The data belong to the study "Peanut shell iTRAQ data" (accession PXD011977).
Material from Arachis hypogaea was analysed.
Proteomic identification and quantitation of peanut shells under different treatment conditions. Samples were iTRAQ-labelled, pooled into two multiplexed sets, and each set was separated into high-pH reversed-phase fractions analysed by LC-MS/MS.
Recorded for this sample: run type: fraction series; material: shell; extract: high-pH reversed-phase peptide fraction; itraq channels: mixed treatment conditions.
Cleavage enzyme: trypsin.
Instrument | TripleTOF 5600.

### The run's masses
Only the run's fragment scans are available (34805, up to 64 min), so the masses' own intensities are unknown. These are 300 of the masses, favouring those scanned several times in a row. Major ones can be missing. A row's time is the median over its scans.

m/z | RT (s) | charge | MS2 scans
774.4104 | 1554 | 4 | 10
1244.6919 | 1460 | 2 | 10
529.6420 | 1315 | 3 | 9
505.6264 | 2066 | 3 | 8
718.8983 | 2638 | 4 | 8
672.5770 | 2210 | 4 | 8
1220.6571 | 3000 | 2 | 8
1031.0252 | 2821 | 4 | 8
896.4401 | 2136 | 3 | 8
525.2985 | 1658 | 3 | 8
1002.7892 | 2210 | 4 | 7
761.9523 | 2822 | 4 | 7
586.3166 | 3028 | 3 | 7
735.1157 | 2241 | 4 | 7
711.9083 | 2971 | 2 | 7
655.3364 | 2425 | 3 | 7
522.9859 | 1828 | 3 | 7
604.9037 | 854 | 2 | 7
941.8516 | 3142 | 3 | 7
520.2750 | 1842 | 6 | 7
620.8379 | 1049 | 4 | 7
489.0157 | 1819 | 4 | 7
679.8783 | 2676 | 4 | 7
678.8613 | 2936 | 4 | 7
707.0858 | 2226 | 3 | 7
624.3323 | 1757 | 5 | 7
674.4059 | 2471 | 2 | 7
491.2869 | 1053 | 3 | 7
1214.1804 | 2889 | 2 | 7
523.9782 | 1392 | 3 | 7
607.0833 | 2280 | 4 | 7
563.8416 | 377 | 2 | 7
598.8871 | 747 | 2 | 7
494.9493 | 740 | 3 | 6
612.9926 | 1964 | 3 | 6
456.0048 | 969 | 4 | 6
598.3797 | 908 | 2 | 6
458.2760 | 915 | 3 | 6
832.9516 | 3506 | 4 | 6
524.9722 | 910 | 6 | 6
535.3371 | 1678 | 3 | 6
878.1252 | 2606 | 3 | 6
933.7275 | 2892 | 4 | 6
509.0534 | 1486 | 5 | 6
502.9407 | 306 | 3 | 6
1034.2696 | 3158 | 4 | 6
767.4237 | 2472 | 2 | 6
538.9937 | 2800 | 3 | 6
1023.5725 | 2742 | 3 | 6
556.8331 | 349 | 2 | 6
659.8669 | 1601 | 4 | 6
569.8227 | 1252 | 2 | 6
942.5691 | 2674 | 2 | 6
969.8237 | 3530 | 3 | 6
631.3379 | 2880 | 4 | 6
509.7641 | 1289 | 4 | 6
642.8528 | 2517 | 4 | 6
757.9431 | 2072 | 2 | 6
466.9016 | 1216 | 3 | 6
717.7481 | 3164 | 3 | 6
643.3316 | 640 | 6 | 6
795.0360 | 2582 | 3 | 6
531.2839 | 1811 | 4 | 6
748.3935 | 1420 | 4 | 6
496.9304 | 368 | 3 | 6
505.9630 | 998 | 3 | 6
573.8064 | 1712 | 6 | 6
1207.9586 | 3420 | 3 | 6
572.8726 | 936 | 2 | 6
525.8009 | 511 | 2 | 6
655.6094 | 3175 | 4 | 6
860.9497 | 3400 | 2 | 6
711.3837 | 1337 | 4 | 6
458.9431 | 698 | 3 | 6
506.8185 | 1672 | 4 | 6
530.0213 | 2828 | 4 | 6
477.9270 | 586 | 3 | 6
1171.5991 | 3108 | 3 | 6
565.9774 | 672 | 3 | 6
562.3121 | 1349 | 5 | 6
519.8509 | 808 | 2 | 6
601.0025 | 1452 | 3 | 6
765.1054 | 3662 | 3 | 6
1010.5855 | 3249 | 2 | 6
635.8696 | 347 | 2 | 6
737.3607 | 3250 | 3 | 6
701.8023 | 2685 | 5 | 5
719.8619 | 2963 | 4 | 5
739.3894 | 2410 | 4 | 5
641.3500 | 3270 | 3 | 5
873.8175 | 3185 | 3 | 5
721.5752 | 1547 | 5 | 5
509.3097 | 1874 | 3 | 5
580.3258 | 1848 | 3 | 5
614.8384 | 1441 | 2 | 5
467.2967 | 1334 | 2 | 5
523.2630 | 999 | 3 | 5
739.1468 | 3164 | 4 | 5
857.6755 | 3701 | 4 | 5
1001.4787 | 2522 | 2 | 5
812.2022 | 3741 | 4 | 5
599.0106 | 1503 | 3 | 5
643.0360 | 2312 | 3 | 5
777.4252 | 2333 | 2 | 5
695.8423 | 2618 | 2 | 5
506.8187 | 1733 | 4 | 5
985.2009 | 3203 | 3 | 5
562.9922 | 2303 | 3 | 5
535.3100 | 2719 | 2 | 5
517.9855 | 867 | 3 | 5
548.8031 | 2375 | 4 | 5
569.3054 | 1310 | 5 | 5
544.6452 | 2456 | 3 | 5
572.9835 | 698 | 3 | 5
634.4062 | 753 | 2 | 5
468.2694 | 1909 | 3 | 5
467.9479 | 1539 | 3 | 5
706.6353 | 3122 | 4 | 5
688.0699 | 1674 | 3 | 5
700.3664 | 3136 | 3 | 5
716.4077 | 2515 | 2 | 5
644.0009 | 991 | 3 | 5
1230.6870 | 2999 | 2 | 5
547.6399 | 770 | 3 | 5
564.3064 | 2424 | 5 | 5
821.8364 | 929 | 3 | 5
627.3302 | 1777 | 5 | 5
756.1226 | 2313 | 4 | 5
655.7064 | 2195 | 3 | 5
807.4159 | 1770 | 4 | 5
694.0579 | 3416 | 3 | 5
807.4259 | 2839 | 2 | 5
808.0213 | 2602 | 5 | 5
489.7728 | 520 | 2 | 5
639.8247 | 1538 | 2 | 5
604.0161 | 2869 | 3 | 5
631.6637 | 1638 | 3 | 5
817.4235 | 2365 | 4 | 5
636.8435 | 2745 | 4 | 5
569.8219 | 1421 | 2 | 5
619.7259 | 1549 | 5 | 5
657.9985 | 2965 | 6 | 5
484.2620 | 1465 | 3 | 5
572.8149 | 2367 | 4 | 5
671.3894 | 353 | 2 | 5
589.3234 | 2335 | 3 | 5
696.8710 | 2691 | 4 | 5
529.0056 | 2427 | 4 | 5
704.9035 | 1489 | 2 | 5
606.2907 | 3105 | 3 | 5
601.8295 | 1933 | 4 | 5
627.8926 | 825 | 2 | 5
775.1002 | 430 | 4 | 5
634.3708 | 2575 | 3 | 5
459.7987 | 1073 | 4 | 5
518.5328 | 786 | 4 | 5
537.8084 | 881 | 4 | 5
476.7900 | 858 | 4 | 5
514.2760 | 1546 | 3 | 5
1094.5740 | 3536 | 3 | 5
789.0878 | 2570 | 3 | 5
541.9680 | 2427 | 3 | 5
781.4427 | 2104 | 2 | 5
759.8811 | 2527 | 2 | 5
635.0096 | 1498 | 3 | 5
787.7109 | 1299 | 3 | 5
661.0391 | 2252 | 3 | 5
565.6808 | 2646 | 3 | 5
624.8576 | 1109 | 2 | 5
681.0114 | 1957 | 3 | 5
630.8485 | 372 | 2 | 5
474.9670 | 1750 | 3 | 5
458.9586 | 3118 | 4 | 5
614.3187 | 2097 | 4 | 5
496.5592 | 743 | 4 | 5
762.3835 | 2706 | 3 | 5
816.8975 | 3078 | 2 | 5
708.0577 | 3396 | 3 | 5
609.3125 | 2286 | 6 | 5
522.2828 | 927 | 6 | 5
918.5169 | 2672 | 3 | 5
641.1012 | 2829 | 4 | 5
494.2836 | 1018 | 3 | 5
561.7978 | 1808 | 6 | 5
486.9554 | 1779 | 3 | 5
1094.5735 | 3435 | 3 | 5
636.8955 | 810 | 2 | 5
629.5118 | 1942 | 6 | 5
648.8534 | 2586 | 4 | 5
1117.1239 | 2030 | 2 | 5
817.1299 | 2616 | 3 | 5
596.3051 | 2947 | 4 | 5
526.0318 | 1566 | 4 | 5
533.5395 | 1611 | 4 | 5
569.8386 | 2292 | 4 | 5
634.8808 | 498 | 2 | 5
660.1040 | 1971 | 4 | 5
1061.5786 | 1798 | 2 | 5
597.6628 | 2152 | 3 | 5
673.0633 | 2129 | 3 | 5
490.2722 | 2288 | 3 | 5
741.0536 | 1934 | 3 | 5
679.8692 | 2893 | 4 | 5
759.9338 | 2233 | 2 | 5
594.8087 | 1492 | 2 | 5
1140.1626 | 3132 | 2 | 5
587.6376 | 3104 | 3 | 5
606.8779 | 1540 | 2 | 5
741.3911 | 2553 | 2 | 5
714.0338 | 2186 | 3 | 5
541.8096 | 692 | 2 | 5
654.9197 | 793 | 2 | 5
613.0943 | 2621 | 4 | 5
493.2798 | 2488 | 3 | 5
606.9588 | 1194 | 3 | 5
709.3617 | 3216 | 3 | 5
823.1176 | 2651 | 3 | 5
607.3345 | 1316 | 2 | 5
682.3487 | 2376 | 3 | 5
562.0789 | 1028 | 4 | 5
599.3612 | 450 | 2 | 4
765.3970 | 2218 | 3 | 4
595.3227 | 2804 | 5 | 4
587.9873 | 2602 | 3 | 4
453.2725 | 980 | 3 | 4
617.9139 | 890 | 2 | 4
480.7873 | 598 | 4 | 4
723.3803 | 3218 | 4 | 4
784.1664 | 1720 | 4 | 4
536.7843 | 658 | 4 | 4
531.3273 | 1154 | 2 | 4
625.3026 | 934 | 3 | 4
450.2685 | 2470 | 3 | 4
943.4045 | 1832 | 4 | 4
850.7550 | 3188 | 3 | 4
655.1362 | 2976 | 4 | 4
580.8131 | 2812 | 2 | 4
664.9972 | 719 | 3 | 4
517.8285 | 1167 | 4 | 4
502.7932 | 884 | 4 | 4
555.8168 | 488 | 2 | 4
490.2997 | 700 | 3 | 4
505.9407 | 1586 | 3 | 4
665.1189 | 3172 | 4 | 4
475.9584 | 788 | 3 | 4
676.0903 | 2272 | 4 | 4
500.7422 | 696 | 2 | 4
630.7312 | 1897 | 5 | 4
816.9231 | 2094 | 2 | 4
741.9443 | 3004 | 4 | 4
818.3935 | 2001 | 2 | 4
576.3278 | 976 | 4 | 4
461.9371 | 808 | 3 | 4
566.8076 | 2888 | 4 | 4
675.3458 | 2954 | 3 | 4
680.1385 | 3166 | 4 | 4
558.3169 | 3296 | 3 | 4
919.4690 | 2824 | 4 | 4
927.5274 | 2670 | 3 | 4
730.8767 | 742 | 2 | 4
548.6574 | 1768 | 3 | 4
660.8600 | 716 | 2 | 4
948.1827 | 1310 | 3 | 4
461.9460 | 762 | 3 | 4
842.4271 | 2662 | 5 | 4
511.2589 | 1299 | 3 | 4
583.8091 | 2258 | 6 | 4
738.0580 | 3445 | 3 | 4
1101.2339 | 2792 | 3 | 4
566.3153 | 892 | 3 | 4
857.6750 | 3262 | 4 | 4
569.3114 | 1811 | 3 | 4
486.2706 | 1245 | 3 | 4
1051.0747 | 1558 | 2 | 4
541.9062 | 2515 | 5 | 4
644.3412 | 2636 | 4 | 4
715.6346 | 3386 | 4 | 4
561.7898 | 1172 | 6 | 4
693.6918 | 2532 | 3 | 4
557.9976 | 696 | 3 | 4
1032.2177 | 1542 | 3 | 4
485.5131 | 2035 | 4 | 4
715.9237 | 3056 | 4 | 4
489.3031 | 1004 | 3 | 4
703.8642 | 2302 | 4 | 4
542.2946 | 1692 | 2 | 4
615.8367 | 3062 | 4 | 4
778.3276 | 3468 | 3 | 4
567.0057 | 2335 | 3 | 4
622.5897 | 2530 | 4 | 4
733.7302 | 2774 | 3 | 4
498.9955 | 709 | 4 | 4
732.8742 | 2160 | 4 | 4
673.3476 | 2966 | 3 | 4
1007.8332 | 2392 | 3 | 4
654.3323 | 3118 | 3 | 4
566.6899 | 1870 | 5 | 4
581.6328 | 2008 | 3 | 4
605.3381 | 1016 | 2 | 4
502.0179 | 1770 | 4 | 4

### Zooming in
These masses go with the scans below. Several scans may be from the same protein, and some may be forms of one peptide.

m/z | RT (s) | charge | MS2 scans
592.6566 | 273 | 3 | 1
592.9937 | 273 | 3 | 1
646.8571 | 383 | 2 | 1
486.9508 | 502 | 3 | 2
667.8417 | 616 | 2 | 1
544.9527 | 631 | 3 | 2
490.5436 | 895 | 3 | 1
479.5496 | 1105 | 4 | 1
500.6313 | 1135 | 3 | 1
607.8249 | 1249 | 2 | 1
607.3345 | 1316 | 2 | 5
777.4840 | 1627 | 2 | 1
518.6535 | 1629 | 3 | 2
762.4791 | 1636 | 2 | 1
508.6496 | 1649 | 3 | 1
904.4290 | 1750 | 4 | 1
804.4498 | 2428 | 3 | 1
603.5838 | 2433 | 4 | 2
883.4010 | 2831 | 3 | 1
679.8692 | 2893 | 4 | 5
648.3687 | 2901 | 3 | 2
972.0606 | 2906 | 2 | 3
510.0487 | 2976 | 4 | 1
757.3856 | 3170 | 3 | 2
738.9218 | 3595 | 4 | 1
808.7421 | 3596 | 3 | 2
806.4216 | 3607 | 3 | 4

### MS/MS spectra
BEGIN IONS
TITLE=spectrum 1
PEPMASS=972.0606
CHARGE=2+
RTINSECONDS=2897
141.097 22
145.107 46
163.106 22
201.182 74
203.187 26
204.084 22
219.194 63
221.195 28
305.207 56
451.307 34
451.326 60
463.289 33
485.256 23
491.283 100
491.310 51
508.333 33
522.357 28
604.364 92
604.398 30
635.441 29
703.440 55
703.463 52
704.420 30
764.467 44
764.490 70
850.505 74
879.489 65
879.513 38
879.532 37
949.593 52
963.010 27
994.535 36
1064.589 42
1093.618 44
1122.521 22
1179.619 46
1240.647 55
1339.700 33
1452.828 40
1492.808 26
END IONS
What each peak is:
451.326: y1
522.357: y2
635.441: y3
764.490: y4
879.513: y5
994.535: y6
1093.618: y7
1452.828: y10
491.283: b1
604.364: b2
703.440: b3
850.505: b4
949.593: b5
1064.589: b6
1179.619: b7
1492.808: b10
463.289: a1
Candidates, best first: {"[iTRAQ8plex]-WIVFVDN[Deamidated]EIAK[iTRAQ8plex]": "99%"}

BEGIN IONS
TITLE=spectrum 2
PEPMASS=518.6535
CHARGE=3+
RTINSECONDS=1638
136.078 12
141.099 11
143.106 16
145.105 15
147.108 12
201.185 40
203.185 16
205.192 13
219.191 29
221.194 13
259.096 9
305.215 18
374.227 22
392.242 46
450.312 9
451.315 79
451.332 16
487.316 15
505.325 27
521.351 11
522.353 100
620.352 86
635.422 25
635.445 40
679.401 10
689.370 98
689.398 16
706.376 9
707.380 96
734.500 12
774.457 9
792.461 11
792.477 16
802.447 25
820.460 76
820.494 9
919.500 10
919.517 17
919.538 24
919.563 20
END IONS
What each peak is:
451.315: y1
522.353: y2
635.445: y3
734.500: y4
392.242: b1
505.325: b2
620.352: b3
707.380: b4
820.460: b5
919.538: b6
487.316: b2-H2O
689.370: b4-H2O
802.447: b5-H2O
792.477: a5
Candidates, best first: {"[iTRAQ8plex]-SIDSLVIAK[iTRAQ8plex]": "99%"}

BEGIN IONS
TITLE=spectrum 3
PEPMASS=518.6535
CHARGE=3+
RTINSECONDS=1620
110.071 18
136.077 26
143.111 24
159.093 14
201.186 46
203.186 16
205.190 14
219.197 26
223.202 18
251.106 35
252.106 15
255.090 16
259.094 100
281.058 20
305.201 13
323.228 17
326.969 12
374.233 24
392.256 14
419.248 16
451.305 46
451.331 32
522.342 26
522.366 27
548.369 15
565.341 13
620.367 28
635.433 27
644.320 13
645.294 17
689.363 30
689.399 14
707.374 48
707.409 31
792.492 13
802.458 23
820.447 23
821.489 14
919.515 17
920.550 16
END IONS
The same precursor as scan 2 and at about the same time. Shared peaks include that scan's b3, b4, y2 and y3.
What each peak is:
522.366: y2
635.433: y3
620.367: b3
707.374: b4
689.363: b4-H2O
802.458: b5-H2O
Candidates, best first: {"[iTRAQ8plex]-SIDSLVIAK[iTRAQ8plex]": "85%"}

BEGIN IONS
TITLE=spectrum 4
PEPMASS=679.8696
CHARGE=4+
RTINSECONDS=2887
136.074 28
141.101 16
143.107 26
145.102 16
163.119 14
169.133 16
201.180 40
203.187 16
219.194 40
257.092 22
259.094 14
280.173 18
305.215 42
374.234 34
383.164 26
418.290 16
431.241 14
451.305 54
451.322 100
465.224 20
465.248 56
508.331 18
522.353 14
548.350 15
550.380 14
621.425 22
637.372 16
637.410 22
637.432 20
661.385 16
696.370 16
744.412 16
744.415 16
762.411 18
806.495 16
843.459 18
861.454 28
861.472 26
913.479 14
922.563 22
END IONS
What each peak is:
451.322: y1
550.380: y2
637.410: y3
922.563: y6
465.248: b1
762.411: b4
861.472: b5
744.412: b4-H2O
843.459: b5-H2O
136.074: imm(Y)
Candidates, best first: {"[iTRAQ8plex]-C[Carbamidomethyl]PVTVLQDYSEVVN[Deamidated]GISVK[iTRAQ8plex]": "60%", "[iTRAQ8plex]-C[Carbamidomethyl]PVTVLQDYSEVVNGISVK[iTRAQ8plex] with an M+1 precursor": "30%"}

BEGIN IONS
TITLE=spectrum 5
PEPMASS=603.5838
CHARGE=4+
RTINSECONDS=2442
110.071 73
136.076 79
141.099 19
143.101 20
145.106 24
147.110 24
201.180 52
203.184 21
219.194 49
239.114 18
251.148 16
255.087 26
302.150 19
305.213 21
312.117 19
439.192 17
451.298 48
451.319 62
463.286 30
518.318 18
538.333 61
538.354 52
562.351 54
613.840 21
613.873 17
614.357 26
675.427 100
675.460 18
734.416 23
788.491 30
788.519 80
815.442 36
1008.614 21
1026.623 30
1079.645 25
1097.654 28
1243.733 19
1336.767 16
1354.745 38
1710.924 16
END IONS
What each peak is:
451.319: y1
538.354: y2
815.442: y4
463.286: b2
562.351: b3
675.427: b4
788.519: b5
1026.623: b7
1097.654: b8
1354.745: b10
734.416: b11++
1710.924: b13
1008.614: b7-H2O
1079.645: b8-H2O
1336.767: b10-H2O
239.114: HT internal
251.148: IH internal
439.192: HTAE internal
110.071: imm(H)
136.076: imm(Y)
305.213: intact tag
Candidates, best first: {"[iTRAQ8plex]-GTVLIHTAEQLENYSK[iTRAQ8plex]": "99%"}

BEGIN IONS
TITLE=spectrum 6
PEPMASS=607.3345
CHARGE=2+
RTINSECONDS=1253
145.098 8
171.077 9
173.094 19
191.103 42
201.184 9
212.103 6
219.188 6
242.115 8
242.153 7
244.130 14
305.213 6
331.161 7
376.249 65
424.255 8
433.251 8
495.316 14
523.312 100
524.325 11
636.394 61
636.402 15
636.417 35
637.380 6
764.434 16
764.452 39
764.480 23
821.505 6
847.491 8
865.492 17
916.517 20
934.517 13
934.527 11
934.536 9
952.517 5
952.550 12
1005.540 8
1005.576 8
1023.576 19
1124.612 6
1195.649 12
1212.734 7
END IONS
What each peak is:
191.103: y2
376.249: b1
523.312: b2
636.402: b3
764.452: b4
865.492: b5
952.550: b6
1023.576: b7
1124.612: b8
173.094: y2-H2O
244.130: y3-H2O
331.161: y4-H2O
847.491: b5-H2O
934.527: b6-H2O
1005.576: b7-H2O
495.316: a2
305.213: intact tag
Candidates, best first: {"[iTRAQ8plex]-AFLQTSATA": "99%"}

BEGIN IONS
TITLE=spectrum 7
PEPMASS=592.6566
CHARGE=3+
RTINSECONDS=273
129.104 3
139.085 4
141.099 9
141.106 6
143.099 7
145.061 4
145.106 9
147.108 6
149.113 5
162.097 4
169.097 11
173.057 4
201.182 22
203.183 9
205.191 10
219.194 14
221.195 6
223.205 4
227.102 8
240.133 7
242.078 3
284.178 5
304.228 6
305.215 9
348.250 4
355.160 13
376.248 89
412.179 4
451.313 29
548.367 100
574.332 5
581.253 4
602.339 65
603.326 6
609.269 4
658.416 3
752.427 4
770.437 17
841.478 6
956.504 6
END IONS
What each peak is:
451.313: y1
548.367: y2
376.248: b1
602.339: b3
770.437: b5
841.478: b6
956.504: b7
658.416: y3-H2O
752.427: b5-H2O
348.250: a1
145.061: GS internal
169.097: PA internal
227.102: PE internal
240.133: PAA internal
355.160: PAAD internal
412.179: PAADG internal
581.253: PEPAAD internal
Candidates, best first: {"[iTRAQ8plex]-APEPAADGSQPK[iTRAQ8plex]": "99%"}

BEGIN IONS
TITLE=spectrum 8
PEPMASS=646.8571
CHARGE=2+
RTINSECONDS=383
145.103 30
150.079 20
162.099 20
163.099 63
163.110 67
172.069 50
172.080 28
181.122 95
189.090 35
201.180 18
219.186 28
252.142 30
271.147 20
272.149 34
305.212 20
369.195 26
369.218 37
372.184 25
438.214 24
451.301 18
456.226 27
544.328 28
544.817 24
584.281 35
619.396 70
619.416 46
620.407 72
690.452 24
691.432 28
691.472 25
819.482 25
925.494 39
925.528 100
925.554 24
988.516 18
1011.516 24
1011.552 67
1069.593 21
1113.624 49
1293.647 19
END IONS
What each peak is: no assignments
Candidates, best first: no reliable match

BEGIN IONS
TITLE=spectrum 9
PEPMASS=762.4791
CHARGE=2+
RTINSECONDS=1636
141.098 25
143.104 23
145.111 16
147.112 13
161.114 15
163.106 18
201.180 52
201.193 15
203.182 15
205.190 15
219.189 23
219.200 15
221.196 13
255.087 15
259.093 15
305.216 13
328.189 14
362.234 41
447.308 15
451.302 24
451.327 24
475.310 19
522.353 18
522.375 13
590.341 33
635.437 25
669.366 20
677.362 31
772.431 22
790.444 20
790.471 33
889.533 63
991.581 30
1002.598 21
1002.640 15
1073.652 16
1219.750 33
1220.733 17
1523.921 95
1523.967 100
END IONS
What each peak is:
451.327: y1
522.353: y2
635.437: y3
362.234: b1
475.310: b2
590.341: b3
790.471: b5
889.533: b6
1002.598: b7
1073.652: b8
1523.967: precursor
Candidates, best first: {"[iTRAQ8plex]-GIDSLVIAK[iTRAQ8plex]": "65%", "[iTRAQ8plex]-GIDSIVIAK[iTRAQ8plex]": "35%"}

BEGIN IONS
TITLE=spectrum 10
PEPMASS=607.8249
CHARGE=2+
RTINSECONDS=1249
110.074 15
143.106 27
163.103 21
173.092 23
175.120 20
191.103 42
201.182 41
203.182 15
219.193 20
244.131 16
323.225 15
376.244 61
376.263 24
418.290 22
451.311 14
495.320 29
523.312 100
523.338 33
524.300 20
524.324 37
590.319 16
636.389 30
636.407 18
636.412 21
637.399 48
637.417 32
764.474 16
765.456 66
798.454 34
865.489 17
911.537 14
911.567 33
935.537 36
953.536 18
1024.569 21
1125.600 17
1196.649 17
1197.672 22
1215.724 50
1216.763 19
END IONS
Compared with scan 6, this peptide measures about 0.98 Da heavier. Shared peaks include scan 6's b1, b2, b3 and y2. Shifted by that mass: scan 6's b6 to 953.536, b7 to 1024.569, b8 to 1125.600.
What each peak is:
191.103: y2
376.244: b1
523.312: b2
636.407: b3
765.456: b4
953.536: b6
1024.569: b7
1125.600: b8
173.092: y2-H2O
244.131: y3-H2O
935.537: b6-H2O
495.320: a2
Candidates, best first: {"[iTRAQ8plex]-AFLQ[Deamidated]TSATA": "95%"}

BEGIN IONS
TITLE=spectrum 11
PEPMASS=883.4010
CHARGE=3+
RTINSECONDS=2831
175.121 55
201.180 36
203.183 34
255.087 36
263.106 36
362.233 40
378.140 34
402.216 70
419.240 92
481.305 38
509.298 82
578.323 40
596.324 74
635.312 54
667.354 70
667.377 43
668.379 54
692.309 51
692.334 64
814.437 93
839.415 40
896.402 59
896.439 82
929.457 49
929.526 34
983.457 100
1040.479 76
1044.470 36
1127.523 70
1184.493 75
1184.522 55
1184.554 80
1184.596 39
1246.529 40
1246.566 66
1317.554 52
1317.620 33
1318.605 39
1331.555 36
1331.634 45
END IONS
What each peak is:
175.121: y1
419.240: y3
635.312: y5
692.334: y6
839.415: y7
896.439: y8
983.457: y9
1040.479: y10
1127.523: y11
1184.522: y12
362.233: b1
509.298: b2
596.324: b3
667.377: b4
814.437: b5
929.457: b6
1246.566: b9
402.216: y3-NH3
578.323: b3-H2O
481.305: a2
Candidates, best first: {"[iTRAQ8plex]-GFSAFDDSDAFGSGSGFGSEPFR": "99%"}

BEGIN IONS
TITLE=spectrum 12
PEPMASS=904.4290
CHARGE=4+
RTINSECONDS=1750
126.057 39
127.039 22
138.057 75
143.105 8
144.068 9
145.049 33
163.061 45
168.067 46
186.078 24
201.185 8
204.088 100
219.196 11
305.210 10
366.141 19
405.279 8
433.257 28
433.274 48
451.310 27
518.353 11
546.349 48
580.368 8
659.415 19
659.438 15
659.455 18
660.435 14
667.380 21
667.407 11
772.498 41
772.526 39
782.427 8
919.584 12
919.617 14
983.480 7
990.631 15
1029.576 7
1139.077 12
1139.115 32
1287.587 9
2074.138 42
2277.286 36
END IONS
What each peak is:
451.310: y1
580.368: y2
667.380: y3
782.427: y4
983.480: y6
433.274: b1
546.349: b2
659.438: b3
772.526: b4
919.584: b5
990.631: b6
405.279: a1
518.353: a2
138.057: HexNAc fragment oxonium
144.068: HexNAc fragment oxonium
168.067: HexNAc-2H2O oxonium
186.078: HexNAc-H2O oxonium
204.088: HexNAc oxonium
366.141: HexHexNAc oxonium
1139.115: Y1++
2074.138: Y0
2277.286: Y1
305.210: intact tag
Candidates, best first: {"[iTRAQ8plex]-QILLFATSN[Glycan:HexNAc2Hex7]DSEK[iTRAQ8plex]": "90%"}

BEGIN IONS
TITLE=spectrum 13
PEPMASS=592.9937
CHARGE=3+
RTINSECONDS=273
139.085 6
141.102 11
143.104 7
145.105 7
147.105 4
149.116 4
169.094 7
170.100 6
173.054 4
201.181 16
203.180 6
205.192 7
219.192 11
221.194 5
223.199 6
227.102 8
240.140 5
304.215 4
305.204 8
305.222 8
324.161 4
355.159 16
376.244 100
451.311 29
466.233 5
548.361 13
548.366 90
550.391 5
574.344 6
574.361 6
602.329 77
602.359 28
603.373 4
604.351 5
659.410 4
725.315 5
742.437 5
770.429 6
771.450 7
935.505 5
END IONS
What each peak is:
451.311: y1
548.366: y2
935.505: y6
376.244: b1
602.329: b3
770.429: b5
659.410: y3-NH3
574.344: a3
742.437: a5
141.102: PA-CO internal
169.094: PA internal
173.054: DG internal
227.102: PE internal
355.159: PAAD internal
Candidates, best first: {"[iTRAQ8plex]-APEPAADGSQPK[iTRAQ8plex] with an M+1 precursor": "85%"}

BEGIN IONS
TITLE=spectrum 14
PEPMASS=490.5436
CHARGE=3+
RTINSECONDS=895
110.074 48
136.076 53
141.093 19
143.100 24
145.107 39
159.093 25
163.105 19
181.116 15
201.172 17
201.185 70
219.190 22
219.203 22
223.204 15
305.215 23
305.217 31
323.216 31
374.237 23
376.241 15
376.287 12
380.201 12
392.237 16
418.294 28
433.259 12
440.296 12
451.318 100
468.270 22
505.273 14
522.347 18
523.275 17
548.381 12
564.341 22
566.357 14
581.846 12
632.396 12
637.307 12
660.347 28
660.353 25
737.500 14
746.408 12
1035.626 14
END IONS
What each peak is: no assignments
Candidates, best first: unassigned

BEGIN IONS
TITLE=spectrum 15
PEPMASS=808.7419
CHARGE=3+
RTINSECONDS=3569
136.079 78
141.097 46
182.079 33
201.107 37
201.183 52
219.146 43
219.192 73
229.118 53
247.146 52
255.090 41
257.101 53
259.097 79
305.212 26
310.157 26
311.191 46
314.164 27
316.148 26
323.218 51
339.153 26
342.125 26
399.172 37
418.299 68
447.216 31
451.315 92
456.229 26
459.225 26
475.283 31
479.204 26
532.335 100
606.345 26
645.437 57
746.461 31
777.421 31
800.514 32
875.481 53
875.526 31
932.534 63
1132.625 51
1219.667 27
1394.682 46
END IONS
What each peak is:
182.079: y1
418.299: b1
532.335: b2
645.437: b3
746.461: b4
875.526: b5
932.534: b6
1132.625: b8
305.212: intact tag
Candidates, best first: {"[iTRAQ8plex]-LNLTEGEAFDIVFVESSSY": "90%"}

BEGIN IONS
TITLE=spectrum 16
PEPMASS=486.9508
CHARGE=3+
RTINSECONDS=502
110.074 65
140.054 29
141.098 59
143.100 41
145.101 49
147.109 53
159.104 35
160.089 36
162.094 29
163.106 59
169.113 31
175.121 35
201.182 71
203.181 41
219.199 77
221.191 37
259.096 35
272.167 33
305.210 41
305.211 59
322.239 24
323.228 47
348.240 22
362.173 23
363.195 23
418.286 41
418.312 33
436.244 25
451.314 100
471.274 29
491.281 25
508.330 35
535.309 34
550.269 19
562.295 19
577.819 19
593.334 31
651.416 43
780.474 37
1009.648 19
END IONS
What each peak is: no assignments
Candidates, best first: unassigned

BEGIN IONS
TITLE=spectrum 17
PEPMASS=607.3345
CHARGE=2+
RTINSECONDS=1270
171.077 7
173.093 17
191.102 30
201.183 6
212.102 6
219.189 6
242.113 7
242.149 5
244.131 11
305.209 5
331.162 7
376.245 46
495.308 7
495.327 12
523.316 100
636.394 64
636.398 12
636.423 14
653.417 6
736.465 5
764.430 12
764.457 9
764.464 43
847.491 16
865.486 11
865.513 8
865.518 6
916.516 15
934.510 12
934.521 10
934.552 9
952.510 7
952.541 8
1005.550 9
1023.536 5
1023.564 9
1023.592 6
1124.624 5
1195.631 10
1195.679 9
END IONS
Same precursor as scan 6 and at about the same time. Shared peaks include that scan's b1, b2, b3, b4, b6, b7, b8 and y2.
What each peak is:
191.102: y2
376.245: b1
523.316: b2
636.398: b3
764.464: b4
865.513: b5
952.541: b6
1023.564: b7
1124.624: b8
173.093: y2-H2O
244.131: y3-H2O
331.162: y4-H2O
847.491: b5-H2O
934.521: b6-H2O
1005.550: b7-H2O
495.327: a2
736.465: a4
242.149: LQ internal
305.209: intact tag
Candidates, best first: {"[iTRAQ8plex]-AFLQTSATA": "99%"}

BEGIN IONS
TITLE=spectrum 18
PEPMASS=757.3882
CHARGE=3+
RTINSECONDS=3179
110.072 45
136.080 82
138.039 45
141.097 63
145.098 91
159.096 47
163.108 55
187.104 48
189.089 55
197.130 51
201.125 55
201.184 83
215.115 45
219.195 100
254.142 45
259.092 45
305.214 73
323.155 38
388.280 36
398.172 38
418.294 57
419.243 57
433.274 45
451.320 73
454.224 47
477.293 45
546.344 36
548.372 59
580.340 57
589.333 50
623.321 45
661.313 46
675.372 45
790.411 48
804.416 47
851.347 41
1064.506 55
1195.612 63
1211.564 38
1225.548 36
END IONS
What each peak is: no assignments
Candidates, best first: unknown

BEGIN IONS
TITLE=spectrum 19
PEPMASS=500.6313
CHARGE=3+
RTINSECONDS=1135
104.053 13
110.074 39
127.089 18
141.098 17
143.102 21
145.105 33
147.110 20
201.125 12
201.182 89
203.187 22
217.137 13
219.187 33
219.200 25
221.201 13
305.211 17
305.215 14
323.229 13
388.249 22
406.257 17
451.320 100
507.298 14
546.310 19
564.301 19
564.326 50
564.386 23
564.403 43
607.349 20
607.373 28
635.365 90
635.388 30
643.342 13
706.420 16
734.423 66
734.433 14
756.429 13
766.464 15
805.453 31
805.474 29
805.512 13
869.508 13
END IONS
What each peak is:
451.320: y1
564.403: y2
406.257: b1
507.298: b2
564.326: b3
635.365: b4
734.433: b5
805.474: b6
546.310: b3-H2O
607.373: a4
104.053: imm(M)
305.211: intact tag
Candidates, best first: {"[iTRAQ8plex]-TTGAVAMLK[iTRAQ8plex]": "99%"}

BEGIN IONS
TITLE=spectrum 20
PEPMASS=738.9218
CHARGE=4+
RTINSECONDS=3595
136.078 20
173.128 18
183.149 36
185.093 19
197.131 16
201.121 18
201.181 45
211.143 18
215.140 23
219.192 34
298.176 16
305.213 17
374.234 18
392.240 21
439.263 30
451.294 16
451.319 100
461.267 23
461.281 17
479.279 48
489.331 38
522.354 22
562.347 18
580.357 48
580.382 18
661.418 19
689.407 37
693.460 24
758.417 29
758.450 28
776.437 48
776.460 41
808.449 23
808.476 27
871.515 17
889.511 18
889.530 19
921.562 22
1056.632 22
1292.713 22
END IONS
What each peak is:
451.319: y1
580.357: y2
808.476: y4
921.562: y5
461.281: y5++
392.240: b1
479.279: b2
689.407: b4
776.437: b5
889.530: b6
1292.713: b9
562.347: y2-H2O
461.267: b2-H2O
758.450: b5-H2O
871.515: b6-H2O
661.418: a4
183.149: PL-CO internal
185.093: SP internal
211.143: PL internal
215.140: IT internal
298.176: SPL internal
305.213: intact tag
Candidates, best first: {"[iTRAQ8plex]-SSPLSLQQFITITTPLLDLEK[iTRAQ8plex]": "99%"}

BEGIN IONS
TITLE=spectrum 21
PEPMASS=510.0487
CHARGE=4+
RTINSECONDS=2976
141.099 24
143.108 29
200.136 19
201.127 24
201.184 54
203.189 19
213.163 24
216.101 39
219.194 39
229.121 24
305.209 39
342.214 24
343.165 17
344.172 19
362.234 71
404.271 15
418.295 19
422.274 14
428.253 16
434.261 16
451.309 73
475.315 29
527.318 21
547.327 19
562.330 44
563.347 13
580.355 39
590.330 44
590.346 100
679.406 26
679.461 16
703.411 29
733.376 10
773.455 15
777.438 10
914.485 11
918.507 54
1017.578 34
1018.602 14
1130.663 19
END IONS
What each peak is:
451.309: y1
580.355: y2
362.234: b1
475.315: b2
590.346: b3
918.507: b6
1017.578: b7
1130.663: b8
305.209: intact tag
Candidates, best first: {"[iTRAQ8plex]-GLDLSQVLVEVEK[iTRAQ8plex]": "99%"}

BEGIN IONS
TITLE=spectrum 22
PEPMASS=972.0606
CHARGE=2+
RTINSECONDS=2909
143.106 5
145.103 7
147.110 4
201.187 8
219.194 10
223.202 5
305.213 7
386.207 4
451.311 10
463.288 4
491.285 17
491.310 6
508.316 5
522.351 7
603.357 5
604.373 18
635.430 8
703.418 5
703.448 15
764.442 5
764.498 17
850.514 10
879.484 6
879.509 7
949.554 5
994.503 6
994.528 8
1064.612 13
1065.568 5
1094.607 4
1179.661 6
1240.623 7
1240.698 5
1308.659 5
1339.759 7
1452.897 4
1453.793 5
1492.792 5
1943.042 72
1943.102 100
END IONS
Same precursor as scan 1 and at about the same time. The peaks in common include scan 1's b3, b4, b6, b10, y2, y3, y5 and y6.
What each peak is:
451.311: y1
522.351: y2
635.430: y3
879.509: y5
994.528: y6
1339.759: y9
491.285: b1
604.373: b2
703.448: b3
850.514: b4
1064.612: b6
1308.659: b8
1492.792: b10
463.288: a1
1943.102: precursor
305.213: intact tag
Candidates, best first: {"[iTRAQ8plex]-WIVFVDN[Deamidated]EIAK[iTRAQ8plex]": "90%"}

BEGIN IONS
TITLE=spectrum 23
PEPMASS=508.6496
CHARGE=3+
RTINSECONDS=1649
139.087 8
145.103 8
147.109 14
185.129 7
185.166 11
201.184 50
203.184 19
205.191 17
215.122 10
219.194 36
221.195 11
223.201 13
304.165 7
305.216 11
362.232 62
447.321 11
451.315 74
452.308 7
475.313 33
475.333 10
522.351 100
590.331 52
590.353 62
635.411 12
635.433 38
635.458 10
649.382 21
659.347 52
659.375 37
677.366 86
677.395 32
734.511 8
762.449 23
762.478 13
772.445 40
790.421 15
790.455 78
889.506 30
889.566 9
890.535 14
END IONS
What each peak is:
451.315: y1
522.351: y2
635.433: y3
734.511: y4
362.232: b1
475.313: b2
677.366: b4
790.455: b5
772.445: b5-H2O
447.321: a2
649.382: a4
762.478: precursor++
185.129: IA internal
Candidates, best first: {"[iTRAQ8plex]-GIDSLVIAK[iTRAQ8plex]": "65%", "[iTRAQ8plex]-GIDSIVIAK[iTRAQ8plex]": "35%"}

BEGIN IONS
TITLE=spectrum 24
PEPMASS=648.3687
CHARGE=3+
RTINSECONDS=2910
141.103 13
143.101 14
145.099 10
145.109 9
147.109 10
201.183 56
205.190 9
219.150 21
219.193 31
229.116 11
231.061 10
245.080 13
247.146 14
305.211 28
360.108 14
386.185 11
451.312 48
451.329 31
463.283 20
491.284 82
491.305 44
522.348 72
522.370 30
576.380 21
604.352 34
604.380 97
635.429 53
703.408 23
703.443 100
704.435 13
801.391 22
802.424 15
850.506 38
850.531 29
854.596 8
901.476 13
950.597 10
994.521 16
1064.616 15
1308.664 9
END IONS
Same neutral mass as scan 1, at another charge and at about the same time. The peaks in common include scan 1's b1, b3, b4, y2, y3 and y6.
What each peak is:
451.312: y1
522.348: y2
635.429: y3
994.521: y6
491.284: b1
604.380: b2
703.443: b3
850.506: b4
1064.616: b6
1308.664: b8
463.283: a1
576.380: a2
305.211: intact tag
Candidates, best first: {"[iTRAQ8plex]-WIVFVDN[Deamidated]EIAK[iTRAQ8plex]": "95%"}

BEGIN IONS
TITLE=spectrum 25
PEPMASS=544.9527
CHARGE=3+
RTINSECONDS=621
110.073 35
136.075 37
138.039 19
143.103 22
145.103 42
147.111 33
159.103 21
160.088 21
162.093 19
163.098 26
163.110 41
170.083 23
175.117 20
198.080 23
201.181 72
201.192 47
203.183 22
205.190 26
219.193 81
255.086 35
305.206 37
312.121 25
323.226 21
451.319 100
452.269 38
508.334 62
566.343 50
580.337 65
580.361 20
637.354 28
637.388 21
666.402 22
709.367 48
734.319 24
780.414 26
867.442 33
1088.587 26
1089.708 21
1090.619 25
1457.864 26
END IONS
What each peak is:
451.319: y1
566.343: y2
637.388: y3
580.337: b2
780.414: b4
867.442: b5
Candidates, best first: {"[iTRAQ8plex]-FQEASEADK[iTRAQ8plex]": "99%"}

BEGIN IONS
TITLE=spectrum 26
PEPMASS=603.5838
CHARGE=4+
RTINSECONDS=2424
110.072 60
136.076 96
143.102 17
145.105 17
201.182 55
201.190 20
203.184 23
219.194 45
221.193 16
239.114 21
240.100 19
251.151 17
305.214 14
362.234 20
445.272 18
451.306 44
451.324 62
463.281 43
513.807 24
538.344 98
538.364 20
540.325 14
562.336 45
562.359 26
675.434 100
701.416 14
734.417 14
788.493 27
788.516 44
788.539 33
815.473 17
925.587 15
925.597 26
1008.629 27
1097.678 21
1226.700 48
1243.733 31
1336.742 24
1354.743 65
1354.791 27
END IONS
The same precursor as scan 5 and at about the same time. The peaks in common include scan 5's b3, b4, b5, b8, b10, b11++, y1 and y2.
What each peak is:
451.324: y1
538.344: y2
701.416: y3
362.234: b1
463.281: b2
562.359: b3
675.434: b4
788.516: b5
925.587: b6
513.807: b7++
1097.678: b8
1226.700: b9
1354.743: b10
734.417: b11++
445.272: b2-H2O
1008.629: b7-H2O
540.325: b8-H2O++
1336.742: b10-H2O
239.114: HT internal
251.151: IH internal
110.072: imm(H)
136.076: imm(Y)
305.214: intact tag
Candidates, best first: {"[iTRAQ8plex]-GTVLIHTAEQLENYSK[iTRAQ8plex]": "99%"}

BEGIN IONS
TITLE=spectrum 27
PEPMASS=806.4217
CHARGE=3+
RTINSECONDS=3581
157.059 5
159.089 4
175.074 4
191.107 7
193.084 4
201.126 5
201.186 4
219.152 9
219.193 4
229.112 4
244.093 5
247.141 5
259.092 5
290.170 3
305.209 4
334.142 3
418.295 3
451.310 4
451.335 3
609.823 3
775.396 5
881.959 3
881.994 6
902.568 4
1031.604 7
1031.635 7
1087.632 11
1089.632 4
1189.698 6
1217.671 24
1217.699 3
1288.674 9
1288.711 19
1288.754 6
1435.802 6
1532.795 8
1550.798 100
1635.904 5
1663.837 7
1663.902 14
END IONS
What each peak is:
193.084: y2
902.568: b5
1031.604: b6
1217.671: b8
1288.711: b9
1435.802: b10
1550.798: b11
1663.902: b12
881.994: b13++
175.074: y2-H2O
1532.795: b11-H2O
1635.904: a12
247.141: VF internal
305.209: intact tag
Candidates, best first: {"[iTRAQ8plex]-RLNLTEGEAFDIVFVESSS": "99%"}

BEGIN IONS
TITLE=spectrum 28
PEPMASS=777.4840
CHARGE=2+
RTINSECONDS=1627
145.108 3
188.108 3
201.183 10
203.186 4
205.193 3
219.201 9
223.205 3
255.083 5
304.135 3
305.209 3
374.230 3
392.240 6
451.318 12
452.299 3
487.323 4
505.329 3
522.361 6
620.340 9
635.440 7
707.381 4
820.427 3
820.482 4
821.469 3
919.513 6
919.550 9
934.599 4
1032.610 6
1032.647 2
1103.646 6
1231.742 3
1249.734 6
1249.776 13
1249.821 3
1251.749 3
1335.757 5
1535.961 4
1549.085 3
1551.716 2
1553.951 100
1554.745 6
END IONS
The same neutral mass as scan 2, at another charge and at about the same time. The peaks in common include scan 2's b1, b2, b4, b6, y1, y2 and y3.
What each peak is:
451.318: y1
522.361: y2
635.440: y3
392.240: b1
505.329: b2
707.381: b4
820.482: b5
919.550: b6
1032.610: b7
1103.646: b8
487.323: b2-H2O
Candidates, best first: {"[iTRAQ8plex]-SIDSLVIAK[iTRAQ8plex]": "99%"}

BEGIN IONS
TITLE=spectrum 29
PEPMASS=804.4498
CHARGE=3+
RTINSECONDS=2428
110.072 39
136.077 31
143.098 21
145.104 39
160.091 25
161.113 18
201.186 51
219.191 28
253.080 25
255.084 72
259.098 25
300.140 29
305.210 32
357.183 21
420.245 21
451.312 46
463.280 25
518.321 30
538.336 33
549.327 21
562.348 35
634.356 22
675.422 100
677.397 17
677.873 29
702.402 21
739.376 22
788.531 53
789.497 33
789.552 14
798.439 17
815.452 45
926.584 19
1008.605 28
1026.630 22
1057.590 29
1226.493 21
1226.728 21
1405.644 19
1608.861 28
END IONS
Same neutral mass as scan 5, at another charge and at about the same time. Shared peaks include that scan's b2, b3, b4, b5, b7, y1 and y4.
What each peak is:
451.312: y1
815.452: y4
1057.590: y6
463.280: b2
562.348: b3
675.422: b4
788.531: b5
1026.630: b7
549.327: b8++
1226.728: b9
677.873: b10++
1008.605: b7-H2O
798.439: precursor-H2O+++
110.072: imm(H)
136.077: imm(Y)
305.210: intact tag
Candidates, best first: {"[iTRAQ8plex]-GTVLIHTAEQLENYSK[iTRAQ8plex]": "99%"}

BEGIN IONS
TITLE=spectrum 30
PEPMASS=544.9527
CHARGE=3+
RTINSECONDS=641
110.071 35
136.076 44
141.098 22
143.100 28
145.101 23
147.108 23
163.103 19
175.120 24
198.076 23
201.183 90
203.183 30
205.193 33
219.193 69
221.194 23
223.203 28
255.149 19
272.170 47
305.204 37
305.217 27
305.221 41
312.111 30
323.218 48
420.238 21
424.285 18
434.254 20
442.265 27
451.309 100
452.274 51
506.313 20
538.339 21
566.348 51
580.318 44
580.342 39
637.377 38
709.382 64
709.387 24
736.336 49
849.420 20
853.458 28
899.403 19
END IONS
Same precursor as scan 25 and at about the same time. Recurring here: that scan's b2, y2 and y3.
What each peak is:
566.348: y2
637.377: y3
853.458: y5
452.274: b1
580.342: b2
709.382: b3
424.285: a1
Candidates, best first: {"[iTRAQ8plex]-FQEASEADK[iTRAQ8plex]": "99%"}

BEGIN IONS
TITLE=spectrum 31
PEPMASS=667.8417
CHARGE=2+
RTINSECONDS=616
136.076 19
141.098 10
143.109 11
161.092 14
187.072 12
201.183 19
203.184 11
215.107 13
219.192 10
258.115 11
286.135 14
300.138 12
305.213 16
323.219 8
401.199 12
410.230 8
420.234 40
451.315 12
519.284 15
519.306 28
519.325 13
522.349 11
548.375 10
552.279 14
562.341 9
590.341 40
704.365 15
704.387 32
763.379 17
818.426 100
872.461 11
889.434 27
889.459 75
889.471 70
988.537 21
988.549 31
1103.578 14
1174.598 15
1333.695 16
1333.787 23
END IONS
What each peak is:
161.092: y2
420.234: b1
519.306: b2
590.341: b3
704.387: b4
818.426: b5
889.471: b6
988.537: b7
1103.578: b8
1174.598: b9
562.341: a3
187.072: DA internal
305.213: intact tag
Candidates, best first: {"[iTRAQ8plex]-DVANNAVDAAA": "99%"}

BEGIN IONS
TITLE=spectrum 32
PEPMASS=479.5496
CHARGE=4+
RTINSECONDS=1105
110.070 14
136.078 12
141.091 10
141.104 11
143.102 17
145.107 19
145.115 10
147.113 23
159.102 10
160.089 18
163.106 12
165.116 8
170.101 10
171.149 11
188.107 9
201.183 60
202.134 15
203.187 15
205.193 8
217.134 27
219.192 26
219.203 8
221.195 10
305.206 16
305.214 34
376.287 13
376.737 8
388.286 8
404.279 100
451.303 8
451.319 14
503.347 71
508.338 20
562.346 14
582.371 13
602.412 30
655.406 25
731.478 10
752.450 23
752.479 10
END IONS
What each peak is:
451.319: y1
508.338: y2
655.406: y3
752.450: y4
376.737: y4++
404.279: b1
503.347: b2
602.412: b3
376.287: a1
305.214: intact tag
Candidates, best first: {"[iTRAQ8plex]-VVVEK[iTRAQ8plex]PFGK[iTRAQ8plex]": "99%"}

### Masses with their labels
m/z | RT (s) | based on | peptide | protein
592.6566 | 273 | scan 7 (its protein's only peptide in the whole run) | [iTRAQ8plex]-APEPAADGSQPK[iTRAQ8plex] | Clathrin light chain (A0A444WYA2) (rests on one peptide)
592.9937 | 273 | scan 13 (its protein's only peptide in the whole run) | [iTRAQ8plex]-APEPAADGSQPK[iTRAQ8plex] with an M+1 precursor | Clathrin light chain (A0A444WYA2) (rests on one peptide)
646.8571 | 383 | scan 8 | no label | -
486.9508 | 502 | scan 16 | no label | -
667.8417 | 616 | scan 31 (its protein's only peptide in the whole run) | [iTRAQ8plex]-DVANNAVDAAA | Acireductone dioxygenase (A0A444XVW9) (rests on one peptide)
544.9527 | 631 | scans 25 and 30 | [iTRAQ8plex]-FQEASEADK[iTRAQ8plex] | Uncharacterized protein (A0A445CW74)
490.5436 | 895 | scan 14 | no label | -
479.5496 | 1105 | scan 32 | [iTRAQ8plex]-VVVEK[iTRAQ8plex]PFGK[iTRAQ8plex] | Glucose-6-phosphate 1-dehydrogenase (A0A445EUJ0)
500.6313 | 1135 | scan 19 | [iTRAQ8plex]-TTGAVAMLK[iTRAQ8plex] | CCT-theta (A0A445B155)
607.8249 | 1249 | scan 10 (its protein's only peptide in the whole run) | [iTRAQ8plex]-AFLQ[Deamidated]TSATA | a variant or close relative of Uncharacterized protein (A0A444ZMD9) (rests on one peptide)
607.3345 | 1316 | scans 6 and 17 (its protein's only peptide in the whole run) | [iTRAQ8plex]-AFLQTSATA | a variant or close relative of Uncharacterized protein (A0A444ZMD9) (rests on one peptide)
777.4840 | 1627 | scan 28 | [iTRAQ8plex]-SIDSLVIAK[iTRAQ8plex] | a variant or close relative of Protein disulfide-isomerase (A0A445BVW9)
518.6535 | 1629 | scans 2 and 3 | [iTRAQ8plex]-SIDSLVIAK[iTRAQ8plex] | a variant or close relative of Protein disulfide-isomerase (A0A445BVW9)
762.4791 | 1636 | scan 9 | [iTRAQ8plex]-GIDSLVIAK[iTRAQ8plex] (I or L uncertain) | Protein disulfide-isomerase (A0A445BVW9)
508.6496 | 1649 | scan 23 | [iTRAQ8plex]-GIDSLVIAK[iTRAQ8plex] (I or L uncertain) | Protein disulfide-isomerase (A0A445BVW9)
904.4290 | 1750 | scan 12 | [iTRAQ8plex]-QILLFATSN[Glycan:HexNAc2Hex7]DSEK[iTRAQ8plex] | Protein disulfide-isomerase (A0A445BVW9)
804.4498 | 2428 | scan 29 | [iTRAQ8plex]-GTVLIHTAEQLENYSK[iTRAQ8plex] | CCT-theta (A0A445B155)
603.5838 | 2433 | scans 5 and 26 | [iTRAQ8plex]-GTVLIHTAEQLENYSK[iTRAQ8plex] | CCT-theta (A0A445B155)
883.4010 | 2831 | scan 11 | [iTRAQ8plex]-GFSAFDDSDAFGSGSGFGSEPFR | Uncharacterized protein (A0A445CW74)
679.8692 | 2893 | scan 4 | [iTRAQ8plex]-C[Carbamidomethyl]PVTVLQDYSEVVN[Deamidated]GISVK[iTRAQ8plex] (uncertain) | Uncharacterized protein (A0A444YYD4)
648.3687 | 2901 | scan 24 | [iTRAQ8plex]-WIVFVDN[Deamidated]EIAK[iTRAQ8plex] | Uncharacterized protein (A0A444YYD4)
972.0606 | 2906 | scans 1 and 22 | [iTRAQ8plex]-WIVFVDN[Deamidated]EIAK[iTRAQ8plex] | Uncharacterized protein (A0A444YYD4)
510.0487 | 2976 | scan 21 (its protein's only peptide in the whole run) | [iTRAQ8plex]-GLDLSQVLVEVEK[iTRAQ8plex] | Inositol-1,4,5-trisphosphate 5-phosphatase (A0A444YF28) (rests on one peptide)
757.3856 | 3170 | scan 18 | no label | -
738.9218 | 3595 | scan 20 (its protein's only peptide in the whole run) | [iTRAQ8plex]-SSPLSLQQFITITTPLLDLEK[iTRAQ8plex] | DNA helicase (A0A445CLH4) (rests on one peptide)
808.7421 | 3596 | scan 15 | [iTRAQ8plex]-LNLTEGEAFDIVFVESSSY | Uncharacterized protein (A0A444YYD4)
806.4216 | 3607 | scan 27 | [iTRAQ8plex]-RLNLTEGEAFDIVFVESSS | Uncharacterized protein (A0A444YYD4)

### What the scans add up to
- Scans 1, 4, 15, 22, 24 and 27: 4 peptides of Uncharacterized protein (Ahy_B05g074262, A0A444YYD4). These scans cover residues 60-78, 111-121 and 177-196 of its 359 residues.
- Scans 2, 3, 9, 12, 23 and 28: 3 peptides of Protein disulfide-isomerase (Ahy_A08g039303, A0A445BVW9) or of its close relatives.
- Scans 5, 19, 26 and 29: 2 peptides of CCT-theta (Ahy_A10g046958, A0A445B155). These scans cover residues 259-274 and 331-339 of its 547 residues.
- Scans 11, 25 and 30: 2 peptides of Uncharacterized protein (Ahy_A06g030366, A0A445CW74). These scans cover residues 533-541 and 977-999 of its 1011 residues.